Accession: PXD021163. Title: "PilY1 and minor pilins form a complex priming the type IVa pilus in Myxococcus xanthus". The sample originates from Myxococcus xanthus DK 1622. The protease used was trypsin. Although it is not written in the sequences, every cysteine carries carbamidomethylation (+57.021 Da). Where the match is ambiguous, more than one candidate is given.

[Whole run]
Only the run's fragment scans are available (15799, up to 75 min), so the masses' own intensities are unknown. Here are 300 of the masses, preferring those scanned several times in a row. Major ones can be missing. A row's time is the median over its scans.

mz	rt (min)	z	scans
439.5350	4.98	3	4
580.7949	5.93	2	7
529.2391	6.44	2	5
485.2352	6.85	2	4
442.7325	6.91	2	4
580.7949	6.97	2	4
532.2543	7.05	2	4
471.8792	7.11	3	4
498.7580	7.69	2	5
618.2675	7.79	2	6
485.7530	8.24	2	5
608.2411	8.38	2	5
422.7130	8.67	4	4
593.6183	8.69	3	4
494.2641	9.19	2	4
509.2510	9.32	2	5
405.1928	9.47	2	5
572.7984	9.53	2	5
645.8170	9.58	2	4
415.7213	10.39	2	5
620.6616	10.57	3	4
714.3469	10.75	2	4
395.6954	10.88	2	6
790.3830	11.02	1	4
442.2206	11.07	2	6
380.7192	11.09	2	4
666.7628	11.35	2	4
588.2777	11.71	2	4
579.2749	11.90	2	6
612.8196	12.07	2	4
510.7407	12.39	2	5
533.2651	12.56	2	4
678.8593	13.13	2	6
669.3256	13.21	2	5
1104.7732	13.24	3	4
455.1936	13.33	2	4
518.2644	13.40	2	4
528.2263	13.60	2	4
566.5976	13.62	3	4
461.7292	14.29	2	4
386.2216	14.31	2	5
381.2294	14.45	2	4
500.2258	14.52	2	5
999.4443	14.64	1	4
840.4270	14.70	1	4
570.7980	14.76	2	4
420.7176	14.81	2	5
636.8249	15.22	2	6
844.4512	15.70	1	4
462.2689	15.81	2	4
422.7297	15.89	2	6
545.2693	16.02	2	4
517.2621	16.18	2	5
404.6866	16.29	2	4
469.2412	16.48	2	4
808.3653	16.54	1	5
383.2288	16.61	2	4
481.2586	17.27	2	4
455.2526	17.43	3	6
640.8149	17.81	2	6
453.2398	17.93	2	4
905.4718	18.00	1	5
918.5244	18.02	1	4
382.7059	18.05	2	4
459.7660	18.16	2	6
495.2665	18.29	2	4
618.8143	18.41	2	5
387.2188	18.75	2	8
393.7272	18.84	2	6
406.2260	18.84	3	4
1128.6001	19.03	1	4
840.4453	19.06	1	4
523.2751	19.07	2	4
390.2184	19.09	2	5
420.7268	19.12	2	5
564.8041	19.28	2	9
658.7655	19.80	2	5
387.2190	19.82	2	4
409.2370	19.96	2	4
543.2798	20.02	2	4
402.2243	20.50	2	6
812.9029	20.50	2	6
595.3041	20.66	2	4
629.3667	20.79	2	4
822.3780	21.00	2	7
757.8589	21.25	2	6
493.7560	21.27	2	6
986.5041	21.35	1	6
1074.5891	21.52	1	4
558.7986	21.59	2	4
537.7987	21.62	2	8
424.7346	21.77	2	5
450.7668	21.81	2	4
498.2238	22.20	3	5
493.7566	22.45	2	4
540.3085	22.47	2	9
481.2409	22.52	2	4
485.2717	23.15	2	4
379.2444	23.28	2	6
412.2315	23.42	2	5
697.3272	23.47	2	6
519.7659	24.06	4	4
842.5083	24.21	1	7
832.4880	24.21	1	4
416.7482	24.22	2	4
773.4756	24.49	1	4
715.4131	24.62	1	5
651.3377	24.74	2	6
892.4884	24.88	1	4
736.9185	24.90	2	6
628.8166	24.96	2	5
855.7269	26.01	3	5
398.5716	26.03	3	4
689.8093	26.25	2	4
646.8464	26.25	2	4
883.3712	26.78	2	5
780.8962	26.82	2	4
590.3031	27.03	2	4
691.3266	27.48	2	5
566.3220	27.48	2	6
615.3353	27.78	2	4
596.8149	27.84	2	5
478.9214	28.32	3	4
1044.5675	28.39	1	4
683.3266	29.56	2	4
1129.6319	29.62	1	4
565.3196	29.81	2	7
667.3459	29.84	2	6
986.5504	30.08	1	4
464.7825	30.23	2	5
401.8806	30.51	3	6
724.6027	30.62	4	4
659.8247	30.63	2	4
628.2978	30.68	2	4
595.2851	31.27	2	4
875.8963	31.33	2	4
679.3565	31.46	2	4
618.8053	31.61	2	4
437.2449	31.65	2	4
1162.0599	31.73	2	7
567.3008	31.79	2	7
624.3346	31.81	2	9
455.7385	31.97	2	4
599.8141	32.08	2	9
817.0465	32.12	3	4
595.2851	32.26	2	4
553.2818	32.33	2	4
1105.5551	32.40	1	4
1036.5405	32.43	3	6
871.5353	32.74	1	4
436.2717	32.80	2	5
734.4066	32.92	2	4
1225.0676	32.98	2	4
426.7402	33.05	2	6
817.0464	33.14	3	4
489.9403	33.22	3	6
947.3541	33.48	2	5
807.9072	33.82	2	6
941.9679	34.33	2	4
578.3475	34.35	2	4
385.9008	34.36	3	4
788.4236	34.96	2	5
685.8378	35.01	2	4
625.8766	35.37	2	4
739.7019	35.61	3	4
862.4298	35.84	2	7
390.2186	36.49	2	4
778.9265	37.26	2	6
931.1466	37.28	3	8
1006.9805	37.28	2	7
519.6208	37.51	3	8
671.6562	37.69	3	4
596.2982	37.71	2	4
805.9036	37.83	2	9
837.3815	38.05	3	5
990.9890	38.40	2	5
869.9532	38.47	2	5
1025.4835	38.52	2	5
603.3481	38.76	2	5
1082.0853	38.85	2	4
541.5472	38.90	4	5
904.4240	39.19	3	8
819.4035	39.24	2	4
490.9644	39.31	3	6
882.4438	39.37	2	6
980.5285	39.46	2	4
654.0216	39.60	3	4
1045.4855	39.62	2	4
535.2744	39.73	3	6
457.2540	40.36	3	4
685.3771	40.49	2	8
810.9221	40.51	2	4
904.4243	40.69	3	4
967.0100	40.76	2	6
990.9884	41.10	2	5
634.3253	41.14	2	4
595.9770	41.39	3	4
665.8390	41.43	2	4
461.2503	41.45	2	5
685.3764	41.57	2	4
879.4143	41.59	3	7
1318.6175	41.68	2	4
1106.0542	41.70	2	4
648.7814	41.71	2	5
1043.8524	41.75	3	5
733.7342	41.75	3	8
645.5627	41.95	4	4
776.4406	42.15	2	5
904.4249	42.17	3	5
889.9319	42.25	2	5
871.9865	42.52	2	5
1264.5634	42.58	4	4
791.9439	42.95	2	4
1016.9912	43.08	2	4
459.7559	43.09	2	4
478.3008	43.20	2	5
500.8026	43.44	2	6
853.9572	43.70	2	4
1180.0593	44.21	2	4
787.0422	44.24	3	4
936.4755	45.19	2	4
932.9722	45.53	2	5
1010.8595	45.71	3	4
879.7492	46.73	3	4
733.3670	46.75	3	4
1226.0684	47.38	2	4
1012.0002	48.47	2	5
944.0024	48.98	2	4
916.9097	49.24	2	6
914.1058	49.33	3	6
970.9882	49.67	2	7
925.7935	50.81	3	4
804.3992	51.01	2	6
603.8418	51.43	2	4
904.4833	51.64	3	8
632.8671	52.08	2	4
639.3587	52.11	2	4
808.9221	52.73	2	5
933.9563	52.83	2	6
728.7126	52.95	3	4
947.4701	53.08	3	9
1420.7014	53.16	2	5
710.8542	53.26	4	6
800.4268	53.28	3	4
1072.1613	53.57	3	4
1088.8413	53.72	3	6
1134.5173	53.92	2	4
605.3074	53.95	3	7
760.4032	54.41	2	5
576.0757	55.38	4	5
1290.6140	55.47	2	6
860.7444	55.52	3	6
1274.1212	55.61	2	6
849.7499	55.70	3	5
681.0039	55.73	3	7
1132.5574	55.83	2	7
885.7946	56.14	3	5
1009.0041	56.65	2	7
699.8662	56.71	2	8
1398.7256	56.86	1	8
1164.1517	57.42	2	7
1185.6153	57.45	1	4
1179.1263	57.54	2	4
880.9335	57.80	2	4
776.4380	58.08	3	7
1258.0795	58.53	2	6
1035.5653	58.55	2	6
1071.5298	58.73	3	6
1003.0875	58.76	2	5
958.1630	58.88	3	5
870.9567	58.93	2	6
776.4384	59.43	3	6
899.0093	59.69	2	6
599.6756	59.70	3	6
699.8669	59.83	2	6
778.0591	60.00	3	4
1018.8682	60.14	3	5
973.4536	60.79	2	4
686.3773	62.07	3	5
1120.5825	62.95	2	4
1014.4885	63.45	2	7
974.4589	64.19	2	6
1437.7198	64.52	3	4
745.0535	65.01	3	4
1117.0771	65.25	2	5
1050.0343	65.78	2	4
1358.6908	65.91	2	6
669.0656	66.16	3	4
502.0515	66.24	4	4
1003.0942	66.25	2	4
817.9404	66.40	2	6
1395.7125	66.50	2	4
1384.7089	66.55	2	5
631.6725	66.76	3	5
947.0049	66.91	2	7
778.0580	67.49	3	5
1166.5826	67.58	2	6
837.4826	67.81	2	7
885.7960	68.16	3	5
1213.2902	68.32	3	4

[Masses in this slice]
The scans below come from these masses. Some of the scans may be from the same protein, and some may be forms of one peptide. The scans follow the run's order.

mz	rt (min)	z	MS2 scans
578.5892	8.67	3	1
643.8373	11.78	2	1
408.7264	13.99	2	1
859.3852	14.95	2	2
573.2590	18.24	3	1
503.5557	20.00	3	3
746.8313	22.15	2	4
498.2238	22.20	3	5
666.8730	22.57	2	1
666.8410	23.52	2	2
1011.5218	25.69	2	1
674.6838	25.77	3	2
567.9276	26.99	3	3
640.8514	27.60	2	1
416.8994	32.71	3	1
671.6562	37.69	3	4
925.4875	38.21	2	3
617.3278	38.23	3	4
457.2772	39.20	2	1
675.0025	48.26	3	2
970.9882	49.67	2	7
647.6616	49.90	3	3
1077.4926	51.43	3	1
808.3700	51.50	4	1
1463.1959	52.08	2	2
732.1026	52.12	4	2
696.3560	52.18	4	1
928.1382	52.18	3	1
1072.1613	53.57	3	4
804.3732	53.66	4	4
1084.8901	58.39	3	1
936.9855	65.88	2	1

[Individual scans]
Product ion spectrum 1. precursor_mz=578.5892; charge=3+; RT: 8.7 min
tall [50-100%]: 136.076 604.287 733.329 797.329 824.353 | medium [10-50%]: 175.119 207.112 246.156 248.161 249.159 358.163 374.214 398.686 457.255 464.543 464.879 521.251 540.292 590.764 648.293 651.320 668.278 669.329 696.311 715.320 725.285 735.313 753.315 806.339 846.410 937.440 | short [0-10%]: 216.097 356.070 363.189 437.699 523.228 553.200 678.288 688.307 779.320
Candidate: VGNHDETAIEM[Oxidation]M[Oxidation]QAR
Confidence: 99%
Protein: Lipoprotein (MXAN_7333, Q1CVX7)
Peak assignments: 175.12 -> y1; 246.16 -> y2; 374.21 -> y3; 457.26 -> y4-CH4SO; 521.25 -> y4; 523.23 -> b5; 604.29 -> y5-CH4SO; 668.28 -> y5; 733.33 -> y6-CH4SO; 735.31 -> b7-H2O; 753.32 -> b7; 779.32 -> y6-H2O; 797.33 -> y6; 806.34 -> b8-H2O; 824.35 -> b8; 846.41 -> y7-CH4SO; 937.44 -> b9

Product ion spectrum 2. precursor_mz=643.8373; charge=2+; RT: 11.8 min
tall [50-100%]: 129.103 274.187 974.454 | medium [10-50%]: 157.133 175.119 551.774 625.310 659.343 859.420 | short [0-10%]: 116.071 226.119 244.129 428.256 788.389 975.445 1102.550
Candidate: ALKDAEGNVDVR
Confidence: 99%
Protein: Enoyl-CoA hydratase/isomerase family protein (MXAN_7157, Q1CWF3)
Peak assignments: 157.13 -> a2; 175.12 -> y1; 244.13 -> internal-KD; 274.19 -> y2; 428.26 -> b4; 551.77 -> y10++; 659.34 -> y6; 788.39 -> y7; 859.42 -> y8; 974.45 -> y9; 1102.55 -> y10

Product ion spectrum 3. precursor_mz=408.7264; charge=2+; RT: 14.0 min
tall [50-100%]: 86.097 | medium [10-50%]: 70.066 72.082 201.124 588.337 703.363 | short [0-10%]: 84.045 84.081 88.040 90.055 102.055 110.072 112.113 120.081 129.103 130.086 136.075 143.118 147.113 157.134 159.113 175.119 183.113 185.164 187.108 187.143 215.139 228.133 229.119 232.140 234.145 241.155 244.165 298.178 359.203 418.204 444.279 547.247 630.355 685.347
Candidate: LDGSPLSK
Confidence: 99%
Protein: Transporter, MotA/TolQ/ExbB proton channel family (MXAN_5753, Q1D0D3)
Peak assignments: 70.07 -> imm P; 84.08 -> imm K-NH3; 86.10 -> imm L/I; 88.04 -> imm D; 129.10 -> y1-H2O; 130.09 -> y1-NH3; 147.11 -> y1; 201.12 -> a2; 229.12 -> b2; 234.15 -> y2; 298.18 -> internal-SPL; 444.28 -> y4; 588.34 -> y6; 685.35 -> y7-H2O; 703.36 -> y7

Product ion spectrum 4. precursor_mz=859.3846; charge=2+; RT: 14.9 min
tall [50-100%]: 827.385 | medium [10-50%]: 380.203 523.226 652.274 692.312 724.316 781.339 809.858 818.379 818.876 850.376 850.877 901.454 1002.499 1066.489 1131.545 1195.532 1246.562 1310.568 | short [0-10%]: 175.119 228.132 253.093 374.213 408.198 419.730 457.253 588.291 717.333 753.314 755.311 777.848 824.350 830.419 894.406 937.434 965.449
Compared with scan 1, the neutral mass is about 15.99 Da lighter. Recurring here: scan 1's b5, b7, b8, b9, y1 and y3. Moved by the same mass: scan 1's y6 to 781.34.
Candidate: VGNHDETAIEMM[Oxidation]QAR
Confidence: 60%
Also possible: VGNHDETAIEM[Oxidation]MQAR (prob. 35%)
Positional isomers that this scan does not fully resolve.
Protein: Lipoprotein (MXAN_7333, Q1CVX7)
Peak assignments for the first candidate: 175.12 -> y1; 253.09 -> internal-HD; 374.21 -> y3; 380.20 -> a4; 408.20 -> b4; 457.25 -> y4-CH4SO; 523.23 -> b5; 588.29 -> y5-CH4SO; 652.27 -> b6; 717.33 -> y6-CH4SO; 724.32 -> y12++; 753.31 -> b7; 777.85 -> y14-CH4SO++; 781.34 -> y6; 809.86 -> y14++; 824.35 -> b8; 827.39 -> parent-CH4SO++; 830.42 -> y7-CH4SO; 850.38 -> parent-H2O++; 850.88 -> parent-NH3++; 894.41 -> y7; 901.45 -> y8-CH4SO; 937.43 -> b9; 965.45 -> y8; 1002.50 -> y9-CH4SO; 1066.49 -> b10; 1131.55 -> y10-CH4SO; 1195.53 -> y10; 1246.56 -> y11-CH4SO; 1310.57 -> y11

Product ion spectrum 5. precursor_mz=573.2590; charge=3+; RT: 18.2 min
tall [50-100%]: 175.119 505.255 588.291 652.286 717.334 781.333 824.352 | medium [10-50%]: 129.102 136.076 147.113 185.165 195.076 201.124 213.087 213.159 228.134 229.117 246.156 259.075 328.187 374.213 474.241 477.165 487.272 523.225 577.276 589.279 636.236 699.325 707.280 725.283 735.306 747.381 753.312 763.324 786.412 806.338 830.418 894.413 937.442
Relative to scan 1, this peptide measures about 15.99 Da lighter. Recurring here: scan 1's b5, b7, b8, b9, y1, y2 and y3. Moved by the same mass: scan 1's y4 to 505.26, y5 to 652.29, y6 to 781.33.
Candidate: VGNHDETAIEM[Oxidation]MQAR
Confidence: 95%
Protein: Lipoprotein (MXAN_7333, Q1CVX7)
Peak assignments: 129.10 -> a2; 175.12 -> y1; 246.16 -> y2; 374.21 -> y3; 505.26 -> y4; 523.23 -> b5; 588.29 -> y5-CH4SO; 589.28 -> y10-H2O++; 652.29 -> y5; 717.33 -> y6-CH4SO; 735.31 -> b7-H2O; 753.31 -> b7; 763.32 -> y6-H2O; 781.33 -> y6; 806.34 -> b8-H2O; 824.35 -> b8; 830.42 -> y7-CH4SO; 894.41 -> y7; 937.44 -> b9

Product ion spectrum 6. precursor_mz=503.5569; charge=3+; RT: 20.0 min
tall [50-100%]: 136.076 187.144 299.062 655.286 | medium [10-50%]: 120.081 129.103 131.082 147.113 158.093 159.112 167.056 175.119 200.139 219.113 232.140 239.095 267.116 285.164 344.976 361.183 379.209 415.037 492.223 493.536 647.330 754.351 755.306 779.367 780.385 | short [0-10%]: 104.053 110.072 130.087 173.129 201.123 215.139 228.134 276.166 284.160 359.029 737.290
Candidate: M[Oxidation]KDGGYSVYMEGR
Confidence: 99%
Protein: Lipoprotein (MXAN_7333, Q1CVX7)
Peak assignments: 104.05 -> imm M; 136.08 -> imm Y; 158.09 -> y1-NH3; 175.12 -> y1; 232.14 -> y2; 361.18 -> y3; 492.22 -> y4; 655.29 -> y5; 737.29 -> b7-H2O; 754.35 -> y6; 755.31 -> b7

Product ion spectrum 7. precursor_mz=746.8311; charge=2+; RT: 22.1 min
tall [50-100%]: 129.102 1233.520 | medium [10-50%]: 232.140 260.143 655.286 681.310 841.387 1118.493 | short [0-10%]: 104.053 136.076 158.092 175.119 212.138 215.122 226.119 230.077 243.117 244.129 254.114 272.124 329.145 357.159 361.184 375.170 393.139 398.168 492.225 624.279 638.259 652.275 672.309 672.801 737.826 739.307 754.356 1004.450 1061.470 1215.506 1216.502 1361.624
Compared with scan 6, the neutral mass is about 16.00 Da lighter. The peaks in common include scan 6's y1, y2, y3, y4, y5 and y6. Shifted by that mass: scan 6's b7 to 739.31.
Candidate: MKDGGYSVYMEGR
Confidence: 99%
Protein: Lipoprotein (MXAN_7333, Q1CVX7)
Peak assignments: 104.05 -> imm M; 136.08 -> imm Y; 158.09 -> y1-NH3; 175.12 -> y1; 230.08 -> internal-DGG; 232.14 -> y2; 243.12 -> b2-NH3; 244.13 -> internal-KD; 260.14 -> b2; 357.16 -> b3-H2O; 361.18 -> y3; 375.17 -> b3; 393.14 -> internal-DGGY; 492.23 -> y4; 624.28 -> a6; 638.26 -> y5-NH3; 652.28 -> b6; 655.29 -> y5; 672.31 -> y12-H2O++; 672.80 -> y12-NH3++; 681.31 -> y12++; 737.83 -> parent-H2O++; 739.31 -> b7; 754.36 -> y6; 841.39 -> y7; 1004.45 -> y8; 1061.47 -> y9; 1118.49 -> y10; 1215.51 -> y11-H2O; 1216.50 -> y11-NH3; 1233.52 -> y11; 1361.62 -> y12

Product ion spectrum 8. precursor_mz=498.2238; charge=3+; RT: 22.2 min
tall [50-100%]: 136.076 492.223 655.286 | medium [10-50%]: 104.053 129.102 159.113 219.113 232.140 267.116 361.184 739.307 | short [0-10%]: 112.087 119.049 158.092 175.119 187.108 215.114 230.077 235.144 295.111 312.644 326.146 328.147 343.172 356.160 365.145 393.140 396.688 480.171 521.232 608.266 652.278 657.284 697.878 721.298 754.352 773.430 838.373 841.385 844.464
The same neutral mass as scan 7, in a different charge state and at about the same time. Recurring here: scan 7's b7, y1, y2, y3, y4, y5, y6 and y7.
Candidate: MKDGGYSVYMEGR
Confidence: 98%
Protein: Lipoprotein (MXAN_7333, Q1CVX7)
Peak assignments: 104.05 -> imm M; 112.09 -> imm R-NH3; 136.08 -> imm Y; 158.09 -> y1-NH3; 159.11 -> internal-SV-CO; 175.12 -> y1; 187.11 -> internal-SV; 215.11 -> y2-NH3; 230.08 -> internal-DGG; 232.14 -> y2; 267.12 -> internal-YM-CO; 295.11 -> internal-YM; 328.15 -> y5++; 343.17 -> y3-H2O; 361.18 -> y3; 365.15 -> internal-GGYS; 393.14 -> internal-DGGY; 492.22 -> y4; 652.28 -> b6; 655.29 -> y5; 721.30 -> b7-H2O; 739.31 -> b7; 754.35 -> y6; 838.37 -> b8; 841.39 -> y7

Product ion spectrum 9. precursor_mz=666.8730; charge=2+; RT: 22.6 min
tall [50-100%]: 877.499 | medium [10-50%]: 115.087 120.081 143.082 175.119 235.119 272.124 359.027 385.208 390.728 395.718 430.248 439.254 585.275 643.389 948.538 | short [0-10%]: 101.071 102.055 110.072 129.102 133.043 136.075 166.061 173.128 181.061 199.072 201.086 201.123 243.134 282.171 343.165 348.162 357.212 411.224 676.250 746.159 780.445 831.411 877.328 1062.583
Candidate: AAELAPHGVVGVGR
Confidence: 99%
Protein: TfuA-like core domain-containing protein (MXAN_2398, Q1D9Q5)
Peak assignments: 102.06 -> imm E; 110.07 -> imm H; 115.09 -> a2; 143.08 -> b2; 175.12 -> y1; 201.09 -> internal-AE; 235.12 -> internal-PH; 243.13 -> internal-EL; 272.12 -> b3; 357.21 -> a4; 385.21 -> b4; 390.73 -> y8++; 411.22 -> internal-ELAP; 439.25 -> y9++; 643.39 -> y7; 780.45 -> y8; 877.50 -> y9; 948.54 -> y10

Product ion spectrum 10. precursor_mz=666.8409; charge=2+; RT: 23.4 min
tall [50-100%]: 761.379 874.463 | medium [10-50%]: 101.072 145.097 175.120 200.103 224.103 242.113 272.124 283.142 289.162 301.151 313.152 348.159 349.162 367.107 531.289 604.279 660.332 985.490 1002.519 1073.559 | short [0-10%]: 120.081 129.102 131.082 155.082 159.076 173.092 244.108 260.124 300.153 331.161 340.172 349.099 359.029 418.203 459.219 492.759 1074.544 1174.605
Candidate: ASTAQITELENR
Confidence: 99%
Protein: Transporter, MotA/TolQ/ExbB proton channel family (MXAN_5753, Q1D0D3)
Peak assignments: 101.07 -> imm Q; 131.08 -> a2; 145.10 -> internal-TA-CO; 155.08 -> internal-TA-H2O; 159.08 -> b2; 173.09 -> internal-TA; 175.12 -> y1; 200.10 -> internal-AQ; 242.11 -> b3-H2O; 260.12 -> b3; 283.14 -> internal-TAQ-H2O; 289.16 -> y2; 301.15 -> internal-TAQ; 313.15 -> b4-H2O; 331.16 -> b4; 418.20 -> y3; 459.22 -> b5; 492.76 -> y8-H2O++; 531.29 -> y4; 660.33 -> y5; 761.38 -> y6; 874.46 -> y7; 985.49 -> y8-NH3; 1002.52 -> y8; 1073.56 -> y9; 1174.61 -> y10

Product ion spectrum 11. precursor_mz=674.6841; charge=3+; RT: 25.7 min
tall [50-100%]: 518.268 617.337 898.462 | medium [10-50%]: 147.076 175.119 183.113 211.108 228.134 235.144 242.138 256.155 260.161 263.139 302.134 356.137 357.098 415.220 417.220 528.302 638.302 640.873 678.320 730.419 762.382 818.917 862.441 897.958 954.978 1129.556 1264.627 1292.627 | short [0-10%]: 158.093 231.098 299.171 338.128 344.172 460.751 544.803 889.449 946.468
Candidate: LNASISRSEGNYIVTGANR
Confidence: 99%
Protein: Uncharacterized protein (MXAN_4860, Q1D2V4)
Peak assignments: 158.09 -> y1-NH3; 175.12 -> y1; 211.11 -> b2-NH3; 228.13 -> b2; 299.17 -> b3; 417.22 -> y4; 518.27 -> y5; 617.34 -> y6; 638.30 -> b12-NH3++; 730.42 -> y7; 762.38 -> y14++; 818.92 -> y15++; 862.44 -> y16++; 889.45 -> y17-NH3++; 897.96 -> y17++; 898.46 -> y17++ 13C; 946.47 -> y18-NH3++; 954.98 -> y18++; 1129.56 -> b11; 1264.63 -> a12; 1292.63 -> b12

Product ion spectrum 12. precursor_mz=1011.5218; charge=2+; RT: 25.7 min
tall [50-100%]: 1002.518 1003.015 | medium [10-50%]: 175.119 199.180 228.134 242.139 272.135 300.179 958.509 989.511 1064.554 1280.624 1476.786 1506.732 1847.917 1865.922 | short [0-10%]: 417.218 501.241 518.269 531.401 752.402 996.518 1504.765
The same neutral mass as scan 11, at another charge and at about the same time. The peaks in common include scan 11's b2, y1, y4 and y5.
Candidate: LNASISRSEGNYIVTGANR
Confidence: 90%
Protein: Uncharacterized protein (MXAN_4860, Q1D2V4)
Peak assignments: 175.12 -> y1; 228.13 -> b2; 272.14 -> y2-NH3; 417.22 -> y4; 501.24 -> y5-NH3; 518.27 -> y5; 958.51 -> b9; 989.51 -> y9-H2O; 1002.52 -> parent-H2O++; 1003.02 -> parent-NH3++; 1064.55 -> y10; 1280.62 -> y12; 1476.79 -> a14; 1504.77 -> b14; 1506.73 -> y14-NH3; 1847.92 -> b18

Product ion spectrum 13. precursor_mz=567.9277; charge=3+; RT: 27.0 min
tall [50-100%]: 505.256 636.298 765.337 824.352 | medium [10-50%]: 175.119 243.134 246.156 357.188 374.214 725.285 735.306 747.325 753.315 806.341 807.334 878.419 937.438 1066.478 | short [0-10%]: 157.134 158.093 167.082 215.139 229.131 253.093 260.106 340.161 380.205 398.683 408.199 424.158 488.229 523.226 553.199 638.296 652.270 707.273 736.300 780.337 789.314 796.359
Compared with scan 5, the neutral mass is about 15.99 Da lighter. The peaks in common include that scan's b5, b7, b8, b9, y1, y2, y3 and y4. Moved by the same mass: scan 5's y5 to 636.30, y6 to 765.34, y7 to 878.42.
Candidate: VGNHDETAIEMMQAR
Confidence: 99%
Protein: Lipoprotein (MXAN_7333, Q1CVX7)
Peak assignments: 158.09 -> y1-NH3; 175.12 -> y1; 215.14 -> internal-IE-CO; 229.13 -> y2-NH3; 243.13 -> internal-IE; 246.16 -> y2; 253.09 -> internal-HD; 260.11 -> internal-MQ; 357.19 -> y3-NH3; 374.21 -> y3; 380.21 -> a4; 408.20 -> b4; 424.16 -> internal-GNHD; 488.23 -> y4-NH3; 505.26 -> y4; 523.23 -> b5; 636.30 -> y5; 652.27 -> b6; 735.31 -> b7-H2O; 747.33 -> y6-H2O; 753.32 -> b7; 765.34 -> y6; 796.36 -> a8; 806.34 -> b8-H2O; 807.33 -> b8-NH3; 824.35 -> b8; 878.42 -> y7; 937.44 -> b9; 1066.48 -> b10

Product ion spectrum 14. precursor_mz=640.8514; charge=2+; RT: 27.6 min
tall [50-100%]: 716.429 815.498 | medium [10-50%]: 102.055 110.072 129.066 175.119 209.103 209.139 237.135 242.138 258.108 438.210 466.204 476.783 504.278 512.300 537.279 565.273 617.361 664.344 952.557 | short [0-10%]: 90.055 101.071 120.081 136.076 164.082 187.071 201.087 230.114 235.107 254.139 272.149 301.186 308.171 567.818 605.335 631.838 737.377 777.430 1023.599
Candidate: AGEAHVVLSLER
Confidence: 99%
Protein: Ribosome hibernation promoting factor (yfiA, Q1DDE8)
Peak assignments: 101.07 -> a2; 102.06 -> imm E; 110.07 -> imm H; 129.07 -> b2; 175.12 -> y1; 187.07 -> internal-GE; 201.09 -> internal-EA; 209.10 -> internal-AH; 209.14 -> internal-HV-CO; 230.11 -> a3; 237.14 -> internal-HV; 258.11 -> b3; 308.17 -> internal-AHV; 438.21 -> a5; 466.20 -> b5; 476.78 -> y8++; 504.28 -> y4; 512.30 -> y9++; 537.28 -> a6; 565.27 -> b6; 567.82 -> y10-H2O++; 605.34 -> y11++; 617.36 -> y5; 664.34 -> b7; 716.43 -> y6; 777.43 -> b8; 815.50 -> y7; 952.56 -> y8; 1023.60 -> y9

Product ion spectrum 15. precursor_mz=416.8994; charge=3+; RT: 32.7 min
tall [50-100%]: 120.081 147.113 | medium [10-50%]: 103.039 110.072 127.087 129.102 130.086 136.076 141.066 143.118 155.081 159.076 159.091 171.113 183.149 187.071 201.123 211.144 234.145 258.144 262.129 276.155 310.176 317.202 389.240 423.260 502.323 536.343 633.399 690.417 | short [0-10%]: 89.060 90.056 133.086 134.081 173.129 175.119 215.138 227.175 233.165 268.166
Candidate: ADLGTTGPIIYK
Confidence: 99%
Protein: Uncharacterized protein (MXAN_4860, Q1D2V4)
Peak assignments: 129.10 -> y1-H2O; 130.09 -> y1-NH3; 136.08 -> imm Y; 147.11 -> y1; 159.08 -> a2; 187.07 -> b2; 268.17 -> internal-GPI; 310.18 -> y2; 317.20 -> y5++; 423.26 -> y3; 536.34 -> y4; 633.40 -> y5; 690.42 -> y6

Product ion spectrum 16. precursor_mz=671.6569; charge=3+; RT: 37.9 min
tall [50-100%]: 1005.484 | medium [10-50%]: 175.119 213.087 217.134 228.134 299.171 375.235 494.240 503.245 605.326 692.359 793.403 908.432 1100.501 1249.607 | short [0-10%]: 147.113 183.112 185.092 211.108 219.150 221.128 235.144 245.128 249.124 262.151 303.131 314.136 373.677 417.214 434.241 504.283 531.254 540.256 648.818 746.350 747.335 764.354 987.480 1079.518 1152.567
Candidate: INAYSNTPFPDTSTELSR
Confidence: 99%
Protein: Uncharacterized protein (MXAN_4860, Q1D2V4)
Peak assignments: 175.12 -> y1; 185.09 -> internal-PD-CO; 211.11 -> b2-NH3; 213.09 -> internal-PD; 217.13 -> internal-PF-CO; 228.13 -> b2; 245.13 -> internal-PF; 262.15 -> y2; 299.17 -> b3; 303.13 -> internal-SNT; 314.14 -> internal-PDT; 375.24 -> y3; 494.24 -> y9-H2O++; 503.25 -> y9++; 504.28 -> y4; 531.25 -> b5-H2O; 605.33 -> y5; 692.36 -> y6; 746.35 -> b7-H2O; 747.34 -> b7-NH3; 764.35 -> b7; 793.40 -> y7; 908.43 -> y8; 987.48 -> y9-H2O; 1005.48 -> y9; 1249.61 -> y11

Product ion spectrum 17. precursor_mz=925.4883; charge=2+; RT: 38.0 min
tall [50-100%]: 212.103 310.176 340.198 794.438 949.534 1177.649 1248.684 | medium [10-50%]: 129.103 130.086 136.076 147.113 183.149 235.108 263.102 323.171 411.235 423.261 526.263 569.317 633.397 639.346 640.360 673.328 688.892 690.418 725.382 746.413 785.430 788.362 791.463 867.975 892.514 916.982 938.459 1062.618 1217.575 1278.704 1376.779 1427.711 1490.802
Against scan 15, the neutral mass is about 601.29 Da heavier. Recurring here: that scan's y1, y2, y3, y5 and y6. Moved by the same mass: that scan's b2 to 788.36 (b7 here).
Candidate: DFPNKADLGTTGPIIYK
Confidence: 99%
Protein: Uncharacterized protein (MXAN_4860, Q1D2V4)
Peak assignments: 129.10 -> y1-H2O; 130.09 -> y1-NH3; 136.08 -> imm Y; 147.11 -> y1; 212.10 -> internal-PN; 235.11 -> a2; 263.10 -> b2; 310.18 -> y2; 340.20 -> internal-PNK; 411.24 -> internal-PNKA; 423.26 -> y3; 526.26 -> internal-PNKAD; 633.40 -> y5; 639.35 -> internal-PNKADL; 673.33 -> b6; 688.89 -> y13++; 690.42 -> y6; 785.43 -> y15-H2O++; 788.36 -> b7; 791.46 -> y7; 794.44 -> y15++; 867.98 -> y16++; 892.51 -> y8; 916.98 -> parent-NH3++; 949.53 -> y9; 1062.62 -> y10; 1177.65 -> y11; 1217.58 -> b12; 1248.68 -> y12; 1376.78 -> y13; 1427.71 -> b14

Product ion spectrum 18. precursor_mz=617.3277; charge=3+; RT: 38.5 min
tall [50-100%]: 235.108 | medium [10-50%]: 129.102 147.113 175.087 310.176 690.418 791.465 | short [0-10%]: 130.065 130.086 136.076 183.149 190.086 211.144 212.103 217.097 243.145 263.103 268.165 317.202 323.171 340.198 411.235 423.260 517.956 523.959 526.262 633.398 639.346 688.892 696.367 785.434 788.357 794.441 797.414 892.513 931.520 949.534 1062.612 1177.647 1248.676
Same neutral mass as scan 17, at another charge and at about the same time. The peaks in common include that scan's y7, y8, y9, y10, y11, y12, y13++ and y15++.
Candidate: DFPNKADLGTTGPIIYK
Confidence: 99%
Protein: Uncharacterized protein (MXAN_4860, Q1D2V4)
Peak assignments: 129.10 -> y1-H2O; 130.09 -> y1-NH3; 136.08 -> imm Y; 147.11 -> y1; 183.15 -> internal-PI-CO; 211.14 -> internal-PI; 212.10 -> internal-PN; 235.11 -> a2; 243.15 -> internal-NK; 263.10 -> b2; 268.17 -> internal-GPI; 310.18 -> y2; 317.20 -> y5++; 340.20 -> internal-PNK; 411.24 -> internal-PNKA; 423.26 -> y3; 526.26 -> internal-PNKAD; 633.40 -> y5; 639.35 -> internal-PNKADL; 688.89 -> y13++; 690.42 -> y6; 785.43 -> y15-H2O++; 788.36 -> b7; 791.47 -> y7; 794.44 -> y15++; 892.51 -> y8; 931.52 -> y9-H2O; 949.53 -> y9; 1062.61 -> y10; 1177.65 -> y11; 1248.68 -> y12

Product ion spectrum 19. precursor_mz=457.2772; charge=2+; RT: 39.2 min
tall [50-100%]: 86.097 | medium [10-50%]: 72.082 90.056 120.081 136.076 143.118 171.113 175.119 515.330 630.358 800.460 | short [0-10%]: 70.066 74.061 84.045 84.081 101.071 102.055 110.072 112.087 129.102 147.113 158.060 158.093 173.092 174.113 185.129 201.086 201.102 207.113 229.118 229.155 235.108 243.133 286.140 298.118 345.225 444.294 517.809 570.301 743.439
Candidate: LGLDAVGLR
Confidence: 99%
Protein: TfuA-like core domain-containing protein (MXAN_2398, Q1D9Q5)
Peak assignments: 72.08 -> imm V; 86.10 -> imm L/I; 112.09 -> imm R-NH3; 143.12 -> a2; 158.09 -> y1-NH3; 171.11 -> b2; 175.12 -> y1; 229.12 -> internal-LD; 286.14 -> internal-GLD; 345.23 -> y3; 444.29 -> y4; 515.33 -> y5; 630.36 -> y6; 743.44 -> y7; 800.46 -> y8

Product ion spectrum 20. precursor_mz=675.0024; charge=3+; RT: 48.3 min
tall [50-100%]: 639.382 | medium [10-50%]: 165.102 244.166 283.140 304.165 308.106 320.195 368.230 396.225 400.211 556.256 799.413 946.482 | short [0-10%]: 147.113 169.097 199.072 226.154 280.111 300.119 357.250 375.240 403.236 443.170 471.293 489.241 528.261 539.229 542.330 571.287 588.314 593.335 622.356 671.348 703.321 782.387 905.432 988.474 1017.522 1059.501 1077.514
Candidate: VGFVNATTDTAFCPANLPK
Confidence: 99%
Protein: Uncharacterized protein (MXAN_4860, Q1D2V4)
Peak assignments: 147.11 -> y1; 169.10 -> internal-PA; 226.15 -> y2-H2O; 244.17 -> y2; 280.11 -> internal-FC-CO; 283.14 -> internal-PAN; 304.17 -> b3; 308.11 -> internal-FC; 320.20 -> y6++; 357.25 -> y3; 375.24 -> a4; 396.23 -> internal-PANL; 400.21 -> y7++; 403.24 -> b4; 443.17 -> internal-CPAN; 471.29 -> y4; 542.33 -> y5; 571.29 -> b6-NH3; 588.31 -> b6; 622.36 -> y6-NH3; 639.38 -> y6; 671.35 -> b7-H2O; 782.39 -> y7-NH3; 799.41 -> y7; 905.43 -> b9; 946.48 -> y8; 988.47 -> b10-H2O; 1017.52 -> y9; 1059.50 -> b11-H2O; 1077.51 -> b11

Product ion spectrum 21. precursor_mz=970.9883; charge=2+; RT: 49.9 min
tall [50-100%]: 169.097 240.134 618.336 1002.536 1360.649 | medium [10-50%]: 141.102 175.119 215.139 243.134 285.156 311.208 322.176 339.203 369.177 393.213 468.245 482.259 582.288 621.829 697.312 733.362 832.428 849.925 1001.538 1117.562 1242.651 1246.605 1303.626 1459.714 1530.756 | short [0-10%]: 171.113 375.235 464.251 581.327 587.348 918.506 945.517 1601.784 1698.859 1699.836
Candidate: EIPAAVGGEDGIVDGWTVR
Confidence: 99%
Protein: Lipoprotein (MXAN_7333, Q1CVX7)
Peak assignments: 141.10 -> internal-PA-CO; 169.10 -> internal-PA; 171.11 -> internal-AV; 175.12 -> y1; 215.14 -> a2; 240.13 -> internal-PAA; 243.13 -> b2; 285.16 -> internal-AVGG; 322.18 -> b3-H2O; 339.20 -> internal-PAAV; 375.24 -> y3; 393.21 -> b4-H2O; 464.25 -> b5-H2O; 482.26 -> b5; 581.33 -> b6; 618.34 -> y5; 733.36 -> y6; 832.43 -> y7; 849.93 -> y17++; 945.52 -> y8; 1002.54 -> y9; 1117.56 -> y10; 1246.61 -> y11; 1303.63 -> y12; 1360.65 -> y13; 1459.71 -> y14; 1530.76 -> y15; 1601.78 -> y16; 1698.86 -> y17

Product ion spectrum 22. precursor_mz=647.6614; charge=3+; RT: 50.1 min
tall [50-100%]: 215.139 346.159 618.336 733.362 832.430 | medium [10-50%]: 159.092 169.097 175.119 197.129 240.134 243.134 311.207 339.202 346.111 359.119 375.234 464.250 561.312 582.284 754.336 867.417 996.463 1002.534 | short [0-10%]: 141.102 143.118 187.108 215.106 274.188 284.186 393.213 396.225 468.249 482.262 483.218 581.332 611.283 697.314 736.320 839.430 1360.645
Same neutral mass as scan 21, in a different charge state and at about the same time. The peaks in common include scan 21's b6, y1, y3, y5, y6, y7, y9 and y13.
Candidate: EIPAAVGGEDGIVDGWTVR
Confidence: 99%
Protein: Lipoprotein (MXAN_7333, Q1CVX7)
Peak assignments: 141.10 -> internal-PA-CO; 159.09 -> imm W; 169.10 -> internal-PA; 175.12 -> y1; 215.14 -> a2; 240.13 -> internal-PAA; 243.13 -> b2; 274.19 -> y2; 339.20 -> internal-PAAV; 359.12 -> internal-GGED; 375.23 -> y3; 393.21 -> b4-H2O; 396.23 -> internal-PAAVG; 464.25 -> b5-H2O; 482.26 -> b5; 561.31 -> y4; 581.33 -> b6; 618.34 -> y5; 733.36 -> y6; 832.43 -> y7; 996.46 -> b11; 1002.53 -> y9; 1360.65 -> y13

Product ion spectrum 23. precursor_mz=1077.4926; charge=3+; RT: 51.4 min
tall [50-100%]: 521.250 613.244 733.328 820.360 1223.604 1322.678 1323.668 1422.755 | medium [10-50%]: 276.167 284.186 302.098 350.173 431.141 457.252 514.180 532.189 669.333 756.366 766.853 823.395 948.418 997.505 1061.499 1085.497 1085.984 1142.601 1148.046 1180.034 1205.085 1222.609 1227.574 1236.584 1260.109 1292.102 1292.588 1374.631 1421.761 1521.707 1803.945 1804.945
Candidate: DGEETVQLTIHGDHLFFDDLQSPDAQM[Oxidation]R
Confidence: 90%
Protein: Lipoprotein (MXAN_7333, Q1CVX7)
Peak assignments: 302.10 -> b3; 431.14 -> b4; 457.25 -> y4-CH4SO; 514.18 -> b5-H2O; 521.25 -> y4; 532.19 -> b5; 613.24 -> b6-H2O; 669.33 -> y6-CH4SO; 733.33 -> y6; 756.37 -> y7-CH4SO; 766.85 -> b14++; 820.36 -> y7; 823.40 -> b15++; 948.42 -> y8; 997.51 -> y9-CH4SO; 1061.50 -> y9; 1085.50 -> b19++; 1148.05 -> y20-CH4SO++; 1180.03 -> y20++; 1227.57 -> y21-H2O++; 1236.58 -> y21++; 1292.10 -> y22-NH3++; 1374.63 -> y12-CH4SO

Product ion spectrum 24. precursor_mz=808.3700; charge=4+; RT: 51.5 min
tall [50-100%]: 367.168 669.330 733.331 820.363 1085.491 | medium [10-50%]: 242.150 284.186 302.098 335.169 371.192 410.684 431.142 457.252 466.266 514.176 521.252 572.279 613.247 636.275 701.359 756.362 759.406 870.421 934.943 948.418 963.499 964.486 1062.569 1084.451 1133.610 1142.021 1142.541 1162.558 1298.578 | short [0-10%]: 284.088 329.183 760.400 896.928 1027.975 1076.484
Same neutral mass as scan 23, in a different charge state and at about the same time. Shared peaks include scan 23's b3, b4, b19++, y4, y6, y7 and y8.
Candidate: DGEETVQLTIHGDHLFFDDLQSPDAQM[Oxidation]R
Confidence: 90%
Protein: Lipoprotein (MXAN_7333, Q1CVX7)
Peak assignments: 242.15 -> internal-QL; 284.09 -> b3-H2O; 302.10 -> b3; 329.18 -> internal-TVQ; 335.17 -> y6-CH4SO++; 367.17 -> y6++; 410.68 -> y7++; 431.14 -> b4; 457.25 -> y4-CH4SO; 514.18 -> b5-H2O; 521.25 -> y4; 572.28 -> y5-CH4SO; 613.25 -> b6-H2O; 636.28 -> y5; 669.33 -> y6-CH4SO; 733.33 -> y6; 756.36 -> y7-CH4SO; 820.36 -> y7; 896.93 -> b16++; 948.42 -> y8; 1027.98 -> b18++; 1076.48 -> b19-H2O++; 1085.49 -> b19++; 1142.02 -> b20++
Apparently also in the isolation window: EALGLAVGFGNAVGVSR (2+, m/z 808.94): 371.19 -> b4; 759.41 -> y8; 963.50 -> y10; 1062.57 -> y11; 1133.61 -> y12

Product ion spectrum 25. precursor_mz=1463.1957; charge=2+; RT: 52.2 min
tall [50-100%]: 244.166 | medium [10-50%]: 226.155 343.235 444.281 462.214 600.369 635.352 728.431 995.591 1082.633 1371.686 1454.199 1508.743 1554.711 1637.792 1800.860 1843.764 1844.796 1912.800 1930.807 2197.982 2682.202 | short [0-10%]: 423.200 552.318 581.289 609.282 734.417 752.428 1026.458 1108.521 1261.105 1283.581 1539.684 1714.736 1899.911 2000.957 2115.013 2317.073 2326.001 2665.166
Candidate: FAWGFTTNTVYEHCESPGLGAGVTVPK
Confidence: 99%
Protein: Lipoprotein (MXAN_7333, Q1CVX7)
Peak assignments: 226.16 -> y2-H2O; 244.17 -> y2; 343.24 -> y3; 444.28 -> y4; 462.21 -> b4; 581.29 -> a5; 600.37 -> y6; 609.28 -> b5; 728.43 -> y8; 995.59 -> y11; 1026.46 -> b9; 1082.63 -> y12; 1108.52 -> y21++; 1261.11 -> y24++; 1283.58 -> b24-NH3++; 1371.69 -> y14; 1454.20 -> parent-H2O++; 1508.74 -> y15; 1554.71 -> b13; 1637.79 -> y16; 1714.74 -> b14; 1800.86 -> y17; 1843.76 -> b15; 1899.91 -> y18; 1912.80 -> b16-H2O; 1930.81 -> b16; 2000.96 -> y19; 2115.01 -> y20; 2197.98 -> b19; 2317.07 -> y22; 2326.00 -> b21; 2665.17 -> b25-NH3; 2682.20 -> b25

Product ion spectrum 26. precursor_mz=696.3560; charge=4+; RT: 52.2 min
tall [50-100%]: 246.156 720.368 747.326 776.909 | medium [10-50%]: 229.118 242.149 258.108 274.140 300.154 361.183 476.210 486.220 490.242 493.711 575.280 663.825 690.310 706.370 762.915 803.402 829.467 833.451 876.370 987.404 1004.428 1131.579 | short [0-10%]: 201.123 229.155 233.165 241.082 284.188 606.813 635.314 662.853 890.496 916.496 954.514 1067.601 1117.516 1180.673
Candidate: LDAADPELHHAVGLILLQEGDVDDAR
Confidence: 99%
Protein: Adventurous gliding motility protein AglT (aglT, Q1D2U6)
Peak assignments: 201.12 -> a2; 229.12 -> b2; 242.15 -> internal-LQ; 246.16 -> y2; 258.11 -> internal-QE; 300.15 -> b3; 361.18 -> y3; 476.21 -> y4; 486.22 -> b5; 493.71 -> y9-H2O++; 575.28 -> y5; 635.31 -> b12++; 663.83 -> b13++; 690.31 -> y6; 720.37 -> b14++; 747.33 -> y7; 776.91 -> b15++; 833.45 -> b16++; 876.37 -> y8; 987.40 -> y9-NH3; 1004.43 -> y9; 1117.52 -> y10
Apparently also in the isolation window: LFGGTLDVVPSMR (2+, m/z 696.37): 490.24 -> y4; 803.40 -> y7; 916.50 -> y8; 1131.58 -> y11

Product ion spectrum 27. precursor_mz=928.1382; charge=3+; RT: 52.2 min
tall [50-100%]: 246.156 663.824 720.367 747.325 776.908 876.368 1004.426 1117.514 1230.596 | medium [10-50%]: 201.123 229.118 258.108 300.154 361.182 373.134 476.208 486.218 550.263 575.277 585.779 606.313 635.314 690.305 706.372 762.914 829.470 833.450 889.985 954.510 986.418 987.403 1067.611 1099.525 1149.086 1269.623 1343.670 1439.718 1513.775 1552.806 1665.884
Same neutral mass as scan 26, in a different charge state and at about the same time. The peaks in common include scan 26's y3, y4, y5, y6, y7, y8, y9 and y10.
Candidate: LDAADPELHHAVGLILLQEGDVDDAR
Confidence: 99%
Protein: Adventurous gliding motility protein AglT (aglT, Q1D2U6)
Peak assignments: 201.12 -> a2; 229.12 -> b2; 246.16 -> y2; 258.11 -> internal-QE; 300.15 -> b3; 361.18 -> y3; 373.13 -> internal-DAAD; 476.21 -> y4; 486.22 -> b5; 550.26 -> b10++; 575.28 -> y5; 585.78 -> b11++; 635.31 -> b12++; 663.82 -> b13++; 690.31 -> y6; 720.37 -> b14++; 747.33 -> y7; 776.91 -> b15++; 833.45 -> b16++; 876.37 -> y8; 889.99 -> b17++; 986.42 -> y9-H2O; 987.40 -> y9-NH3; 1004.43 -> y9; 1099.53 -> b10; 1117.51 -> y10; 1149.09 -> y21++; 1230.60 -> y11; 1269.62 -> b12; 1343.67 -> y12; 1439.72 -> b14; 1513.78 -> y14; 1552.81 -> b15; 1665.88 -> b16

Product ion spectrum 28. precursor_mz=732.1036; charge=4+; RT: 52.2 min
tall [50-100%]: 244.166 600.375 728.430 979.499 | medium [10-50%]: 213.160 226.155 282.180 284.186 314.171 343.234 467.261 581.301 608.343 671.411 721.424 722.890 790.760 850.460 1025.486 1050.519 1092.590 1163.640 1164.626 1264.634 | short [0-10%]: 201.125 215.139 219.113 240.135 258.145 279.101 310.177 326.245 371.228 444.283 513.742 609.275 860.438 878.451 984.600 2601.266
Same neutral mass as scan 25, in a different charge state and at about the same time. Shared peaks include that scan's y2, y3, y4, y6 and y8.
Candidate: FAWGFTTNTVYEHCESPGLGAGVTVPK
Confidence: 90%
Protein: Lipoprotein (MXAN_7333, Q1CVX7)
Peak assignments: 219.11 -> b2; 226.16 -> y2-H2O; 240.14 -> internal-GVT-H2O; 244.17 -> y2; 258.15 -> internal-GVT; 343.23 -> y3; 444.28 -> y4; 600.38 -> y6; 671.41 -> y7; 728.43 -> y8

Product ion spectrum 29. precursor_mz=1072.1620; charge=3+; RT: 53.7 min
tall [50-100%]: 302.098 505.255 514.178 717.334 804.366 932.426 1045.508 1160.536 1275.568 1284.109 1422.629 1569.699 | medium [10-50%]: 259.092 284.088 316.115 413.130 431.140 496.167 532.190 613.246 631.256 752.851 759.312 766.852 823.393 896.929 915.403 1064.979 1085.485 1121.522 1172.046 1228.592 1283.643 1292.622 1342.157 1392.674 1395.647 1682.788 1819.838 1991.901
Relative to scan 24, the neutral mass is about 15.99 Da lighter. The peaks in common include that scan's b3, b4, b16++ and b19++. Shifted by that mass: that scan's y4 to 505.26, y6 to 717.33, y7 to 804.37, y8 to 932.43.
Candidate: DGEETVQLTIHGDHLFFDDLQSPDAQMR
Confidence: 99%
Protein: Lipoprotein (MXAN_7333, Q1CVX7)
Peak assignments: 259.09 -> internal-EE; 284.09 -> b3-H2O; 302.10 -> b3; 316.12 -> internal-GEE; 413.13 -> b4-H2O; 431.14 -> b4; 505.26 -> y4; 514.18 -> b5-H2O; 532.19 -> b5; 613.25 -> b6-H2O; 631.26 -> b6; 717.33 -> y6; 759.31 -> b7; 766.85 -> b14++; 804.37 -> y7; 823.39 -> b15++; 896.93 -> b16++; 915.40 -> y8-NH3; 932.43 -> y8; 1045.51 -> y9; 1064.98 -> y18++; 1085.49 -> b19++; 1121.52 -> y19++; 1160.54 -> y10; 1172.05 -> y20++; 1228.59 -> y21++; 1275.57 -> y11; 1284.11 -> y22-NH3++; 1292.62 -> y22++; 1342.16 -> y23++; 1392.67 -> y24++; 1395.65 -> b13; 1422.63 -> y12; 1569.70 -> y13; 1682.79 -> y14; 1819.84 -> y15; 1991.90 -> y17

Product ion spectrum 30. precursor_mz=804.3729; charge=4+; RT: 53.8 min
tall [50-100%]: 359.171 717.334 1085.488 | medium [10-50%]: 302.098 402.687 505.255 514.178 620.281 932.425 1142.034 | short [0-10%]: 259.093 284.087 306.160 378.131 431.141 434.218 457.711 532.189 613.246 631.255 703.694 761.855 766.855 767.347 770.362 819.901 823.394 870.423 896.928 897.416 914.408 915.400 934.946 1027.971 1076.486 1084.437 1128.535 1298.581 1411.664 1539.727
The same neutral mass as scan 29, in a different charge state and at about the same time. Shared peaks include scan 29's b6, b14++, b15++, b16++, b19++, y4, y6 and y8.
Candidate: DGEETVQLTIHGDHLFFDDLQSPDAQMR
Confidence: 99%
Protein: Lipoprotein (MXAN_7333, Q1CVX7)
Peak assignments: 259.09 -> internal-EE; 284.09 -> b3-H2O; 302.10 -> b3; 306.16 -> y2; 359.17 -> y6++; 378.13 -> internal-FDD; 402.69 -> y7++; 431.14 -> b4; 434.22 -> y3; 457.71 -> y8-H2O++; 505.26 -> y4; 514.18 -> b5-H2O; 532.19 -> b5; 613.25 -> b6-H2O; 620.28 -> y5; 631.26 -> b6; 717.33 -> y6; 766.86 -> b14++; 823.39 -> b15++; 896.93 -> b16++; 914.41 -> y8-H2O; 915.40 -> y8-NH3; 932.43 -> y8; 1027.97 -> b18++; 1076.49 -> b19-H2O++; 1085.49 -> b19++; 1142.03 -> b20++

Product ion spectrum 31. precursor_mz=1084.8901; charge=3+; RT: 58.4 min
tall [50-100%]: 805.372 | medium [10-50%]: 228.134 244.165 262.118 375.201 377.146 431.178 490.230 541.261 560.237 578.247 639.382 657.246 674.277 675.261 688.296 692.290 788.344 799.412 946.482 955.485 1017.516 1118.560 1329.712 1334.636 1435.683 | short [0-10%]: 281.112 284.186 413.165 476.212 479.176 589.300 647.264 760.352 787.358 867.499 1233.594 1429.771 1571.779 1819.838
Against scan 20, this peptide measures about 1229.66 Da heavier. Recurring here: scan 20's y2, y6, y7, y8 and y9.
Candidate: ADLGTTGPIIYKVGFVNATTDTAFCPANLPK
Confidence: 90%
Protein: Uncharacterized protein (MXAN_4860, Q1D2V4)
Peak assignments: 244.17 -> y2; 541.26 -> b6-H2O; 639.38 -> y6; 799.41 -> y7; 946.48 -> y8; 1017.52 -> y9; 1118.56 -> y10; 1233.59 -> y11; 1334.64 -> y12; 1435.68 -> y13

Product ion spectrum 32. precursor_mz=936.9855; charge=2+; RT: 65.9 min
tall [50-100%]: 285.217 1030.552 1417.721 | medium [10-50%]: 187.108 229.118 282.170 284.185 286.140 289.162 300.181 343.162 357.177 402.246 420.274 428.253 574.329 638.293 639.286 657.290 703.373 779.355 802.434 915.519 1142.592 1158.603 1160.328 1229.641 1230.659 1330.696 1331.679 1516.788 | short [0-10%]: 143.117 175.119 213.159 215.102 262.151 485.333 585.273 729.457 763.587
Candidate: AGIDVSTAQDLVETALGGR
Confidence: 99%
Protein: Heavy metal efflux pump, CzcA family (MXAN_7437, Q1CVN1)
Peak assignments: 175.12 -> y1; 187.11 -> internal-VS; 213.16 -> internal-LV; 215.10 -> internal-DV; 229.12 -> internal-ID; 286.14 -> internal-GID; 289.16 -> y3; 357.18 -> b4; 402.25 -> y4; 574.33 -> y6; 703.37 -> y7; 802.43 -> y8; 915.52 -> y9; 1030.55 -> y10; 1158.60 -> y11; 1229.64 -> y12; 1330.70 -> y13; 1417.72 -> y14; 1516.79 -> y15

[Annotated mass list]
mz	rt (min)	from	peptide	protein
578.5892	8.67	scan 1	VGNHDETAIEM[Oxidation]M[Oxidation]QAR	Lipoprotein (Q1CVX7)
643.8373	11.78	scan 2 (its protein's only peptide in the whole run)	ALKDAEGNVDVR	Enoyl-CoA hydratase/isomerase family protein (Q1CWF3) (rests on one peptide)
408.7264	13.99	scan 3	LDGSPLSK	Transporter, MotA/TolQ/ExbB proton channel family (Q1D0D3)
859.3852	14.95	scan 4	VGNHDETAIEMM[Oxidation]QAR (site uncertain)	Lipoprotein (Q1CVX7)
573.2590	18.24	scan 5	VGNHDETAIEM[Oxidation]MQAR	Lipoprotein (Q1CVX7)
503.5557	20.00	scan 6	M[Oxidation]KDGGYSVYMEGR	Lipoprotein (Q1CVX7)
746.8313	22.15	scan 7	MKDGGYSVYMEGR	Lipoprotein (Q1CVX7)
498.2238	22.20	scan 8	MKDGGYSVYMEGR	Lipoprotein (Q1CVX7)
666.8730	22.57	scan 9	AAELAPHGVVGVGR	TfuA-like core domain-containing protein (Q1D9Q5)
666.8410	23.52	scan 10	ASTAQITELENR	Transporter, MotA/TolQ/ExbB proton channel family (Q1D0D3)
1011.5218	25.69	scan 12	LNASISRSEGNYIVTGANR	Uncharacterized protein (Q1D2V4)
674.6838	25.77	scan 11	LNASISRSEGNYIVTGANR	Uncharacterized protein (Q1D2V4)
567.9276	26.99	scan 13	VGNHDETAIEMMQAR	Lipoprotein (Q1CVX7)
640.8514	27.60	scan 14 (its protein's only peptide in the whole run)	AGEAHVVLSLER	yfiA (rests on one peptide)
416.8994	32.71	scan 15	ADLGTTGPIIYK	Uncharacterized protein (Q1D2V4)
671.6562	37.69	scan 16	INAYSNTPFPDTSTELSR	Uncharacterized protein (Q1D2V4)
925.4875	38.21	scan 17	DFPNKADLGTTGPIIYK	Uncharacterized protein (Q1D2V4)
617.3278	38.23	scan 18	DFPNKADLGTTGPIIYK	Uncharacterized protein (Q1D2V4)
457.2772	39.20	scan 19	LGLDAVGLR	TfuA-like core domain-containing protein (Q1D9Q5)
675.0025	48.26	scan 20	VGFVNATTDTAFCPANLPK	Uncharacterized protein (Q1D2V4)
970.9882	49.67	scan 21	EIPAAVGGEDGIVDGWTVR	Lipoprotein (Q1CVX7)
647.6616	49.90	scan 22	EIPAAVGGEDGIVDGWTVR	Lipoprotein (Q1CVX7)
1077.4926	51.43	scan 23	DGEETVQLTIHGDHLFFDDLQSPDAQM[Oxidation]R	Lipoprotein (Q1CVX7)
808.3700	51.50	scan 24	DGEETVQLTIHGDHLFFDDLQSPDAQM[Oxidation]R	Lipoprotein (Q1CVX7)
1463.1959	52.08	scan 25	FAWGFTTNTVYEHCESPGLGAGVTVPK	Lipoprotein (Q1CVX7)
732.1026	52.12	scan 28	FAWGFTTNTVYEHCESPGLGAGVTVPK	Lipoprotein (Q1CVX7)
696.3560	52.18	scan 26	LDAADPELHHAVGLILLQEGDVDDAR	aglT
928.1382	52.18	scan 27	LDAADPELHHAVGLILLQEGDVDDAR	aglT
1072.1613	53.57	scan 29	DGEETVQLTIHGDHLFFDDLQSPDAQMR	Lipoprotein (Q1CVX7)
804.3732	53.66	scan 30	DGEETVQLTIHGDHLFFDDLQSPDAQMR	Lipoprotein (Q1CVX7)
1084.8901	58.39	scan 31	ADLGTTGPIIYKVGFVNATTDTAFCPANLPK	Uncharacterized protein (Q1D2V4)
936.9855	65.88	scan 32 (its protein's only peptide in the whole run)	AGIDVSTAQDLVETALGGR	Heavy metal efflux pump, CzcA family (Q1CVN1) (rests on one peptide)

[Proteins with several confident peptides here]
- Scans 1, 4, 5, 6, 7, 8, 13, 21, 22, 23, 24, 25, 28, 29 and 30: 5 peptides of Lipoprotein (MXAN_7333, Q1CVX7). These scans cover residues 43-61, 74-88, 137-149 and 159-213 of its 286 residues.
- Scans 3 and 10: 2 peptides of Transporter, MotA/TolQ/ExbB proton channel family (MXAN_5753, Q1D0D3). These scans cover residues 80-87 and 128-139 of its 236 residues.
- Scans 9 and 19: 2 peptides of TfuA-like core domain-containing protein (MXAN_2398, Q1D9Q5). These scans cover residues 88-101 and 323-331 of its 387 residues.
- Scans 11, 12, 15, 16, 17, 18, 20 and 31: 6 peptides of Uncharacterized protein (MXAN_4860, Q1D2V4). These scans cover residues 198-233, 239-256 and 267-285 of its 322 residues.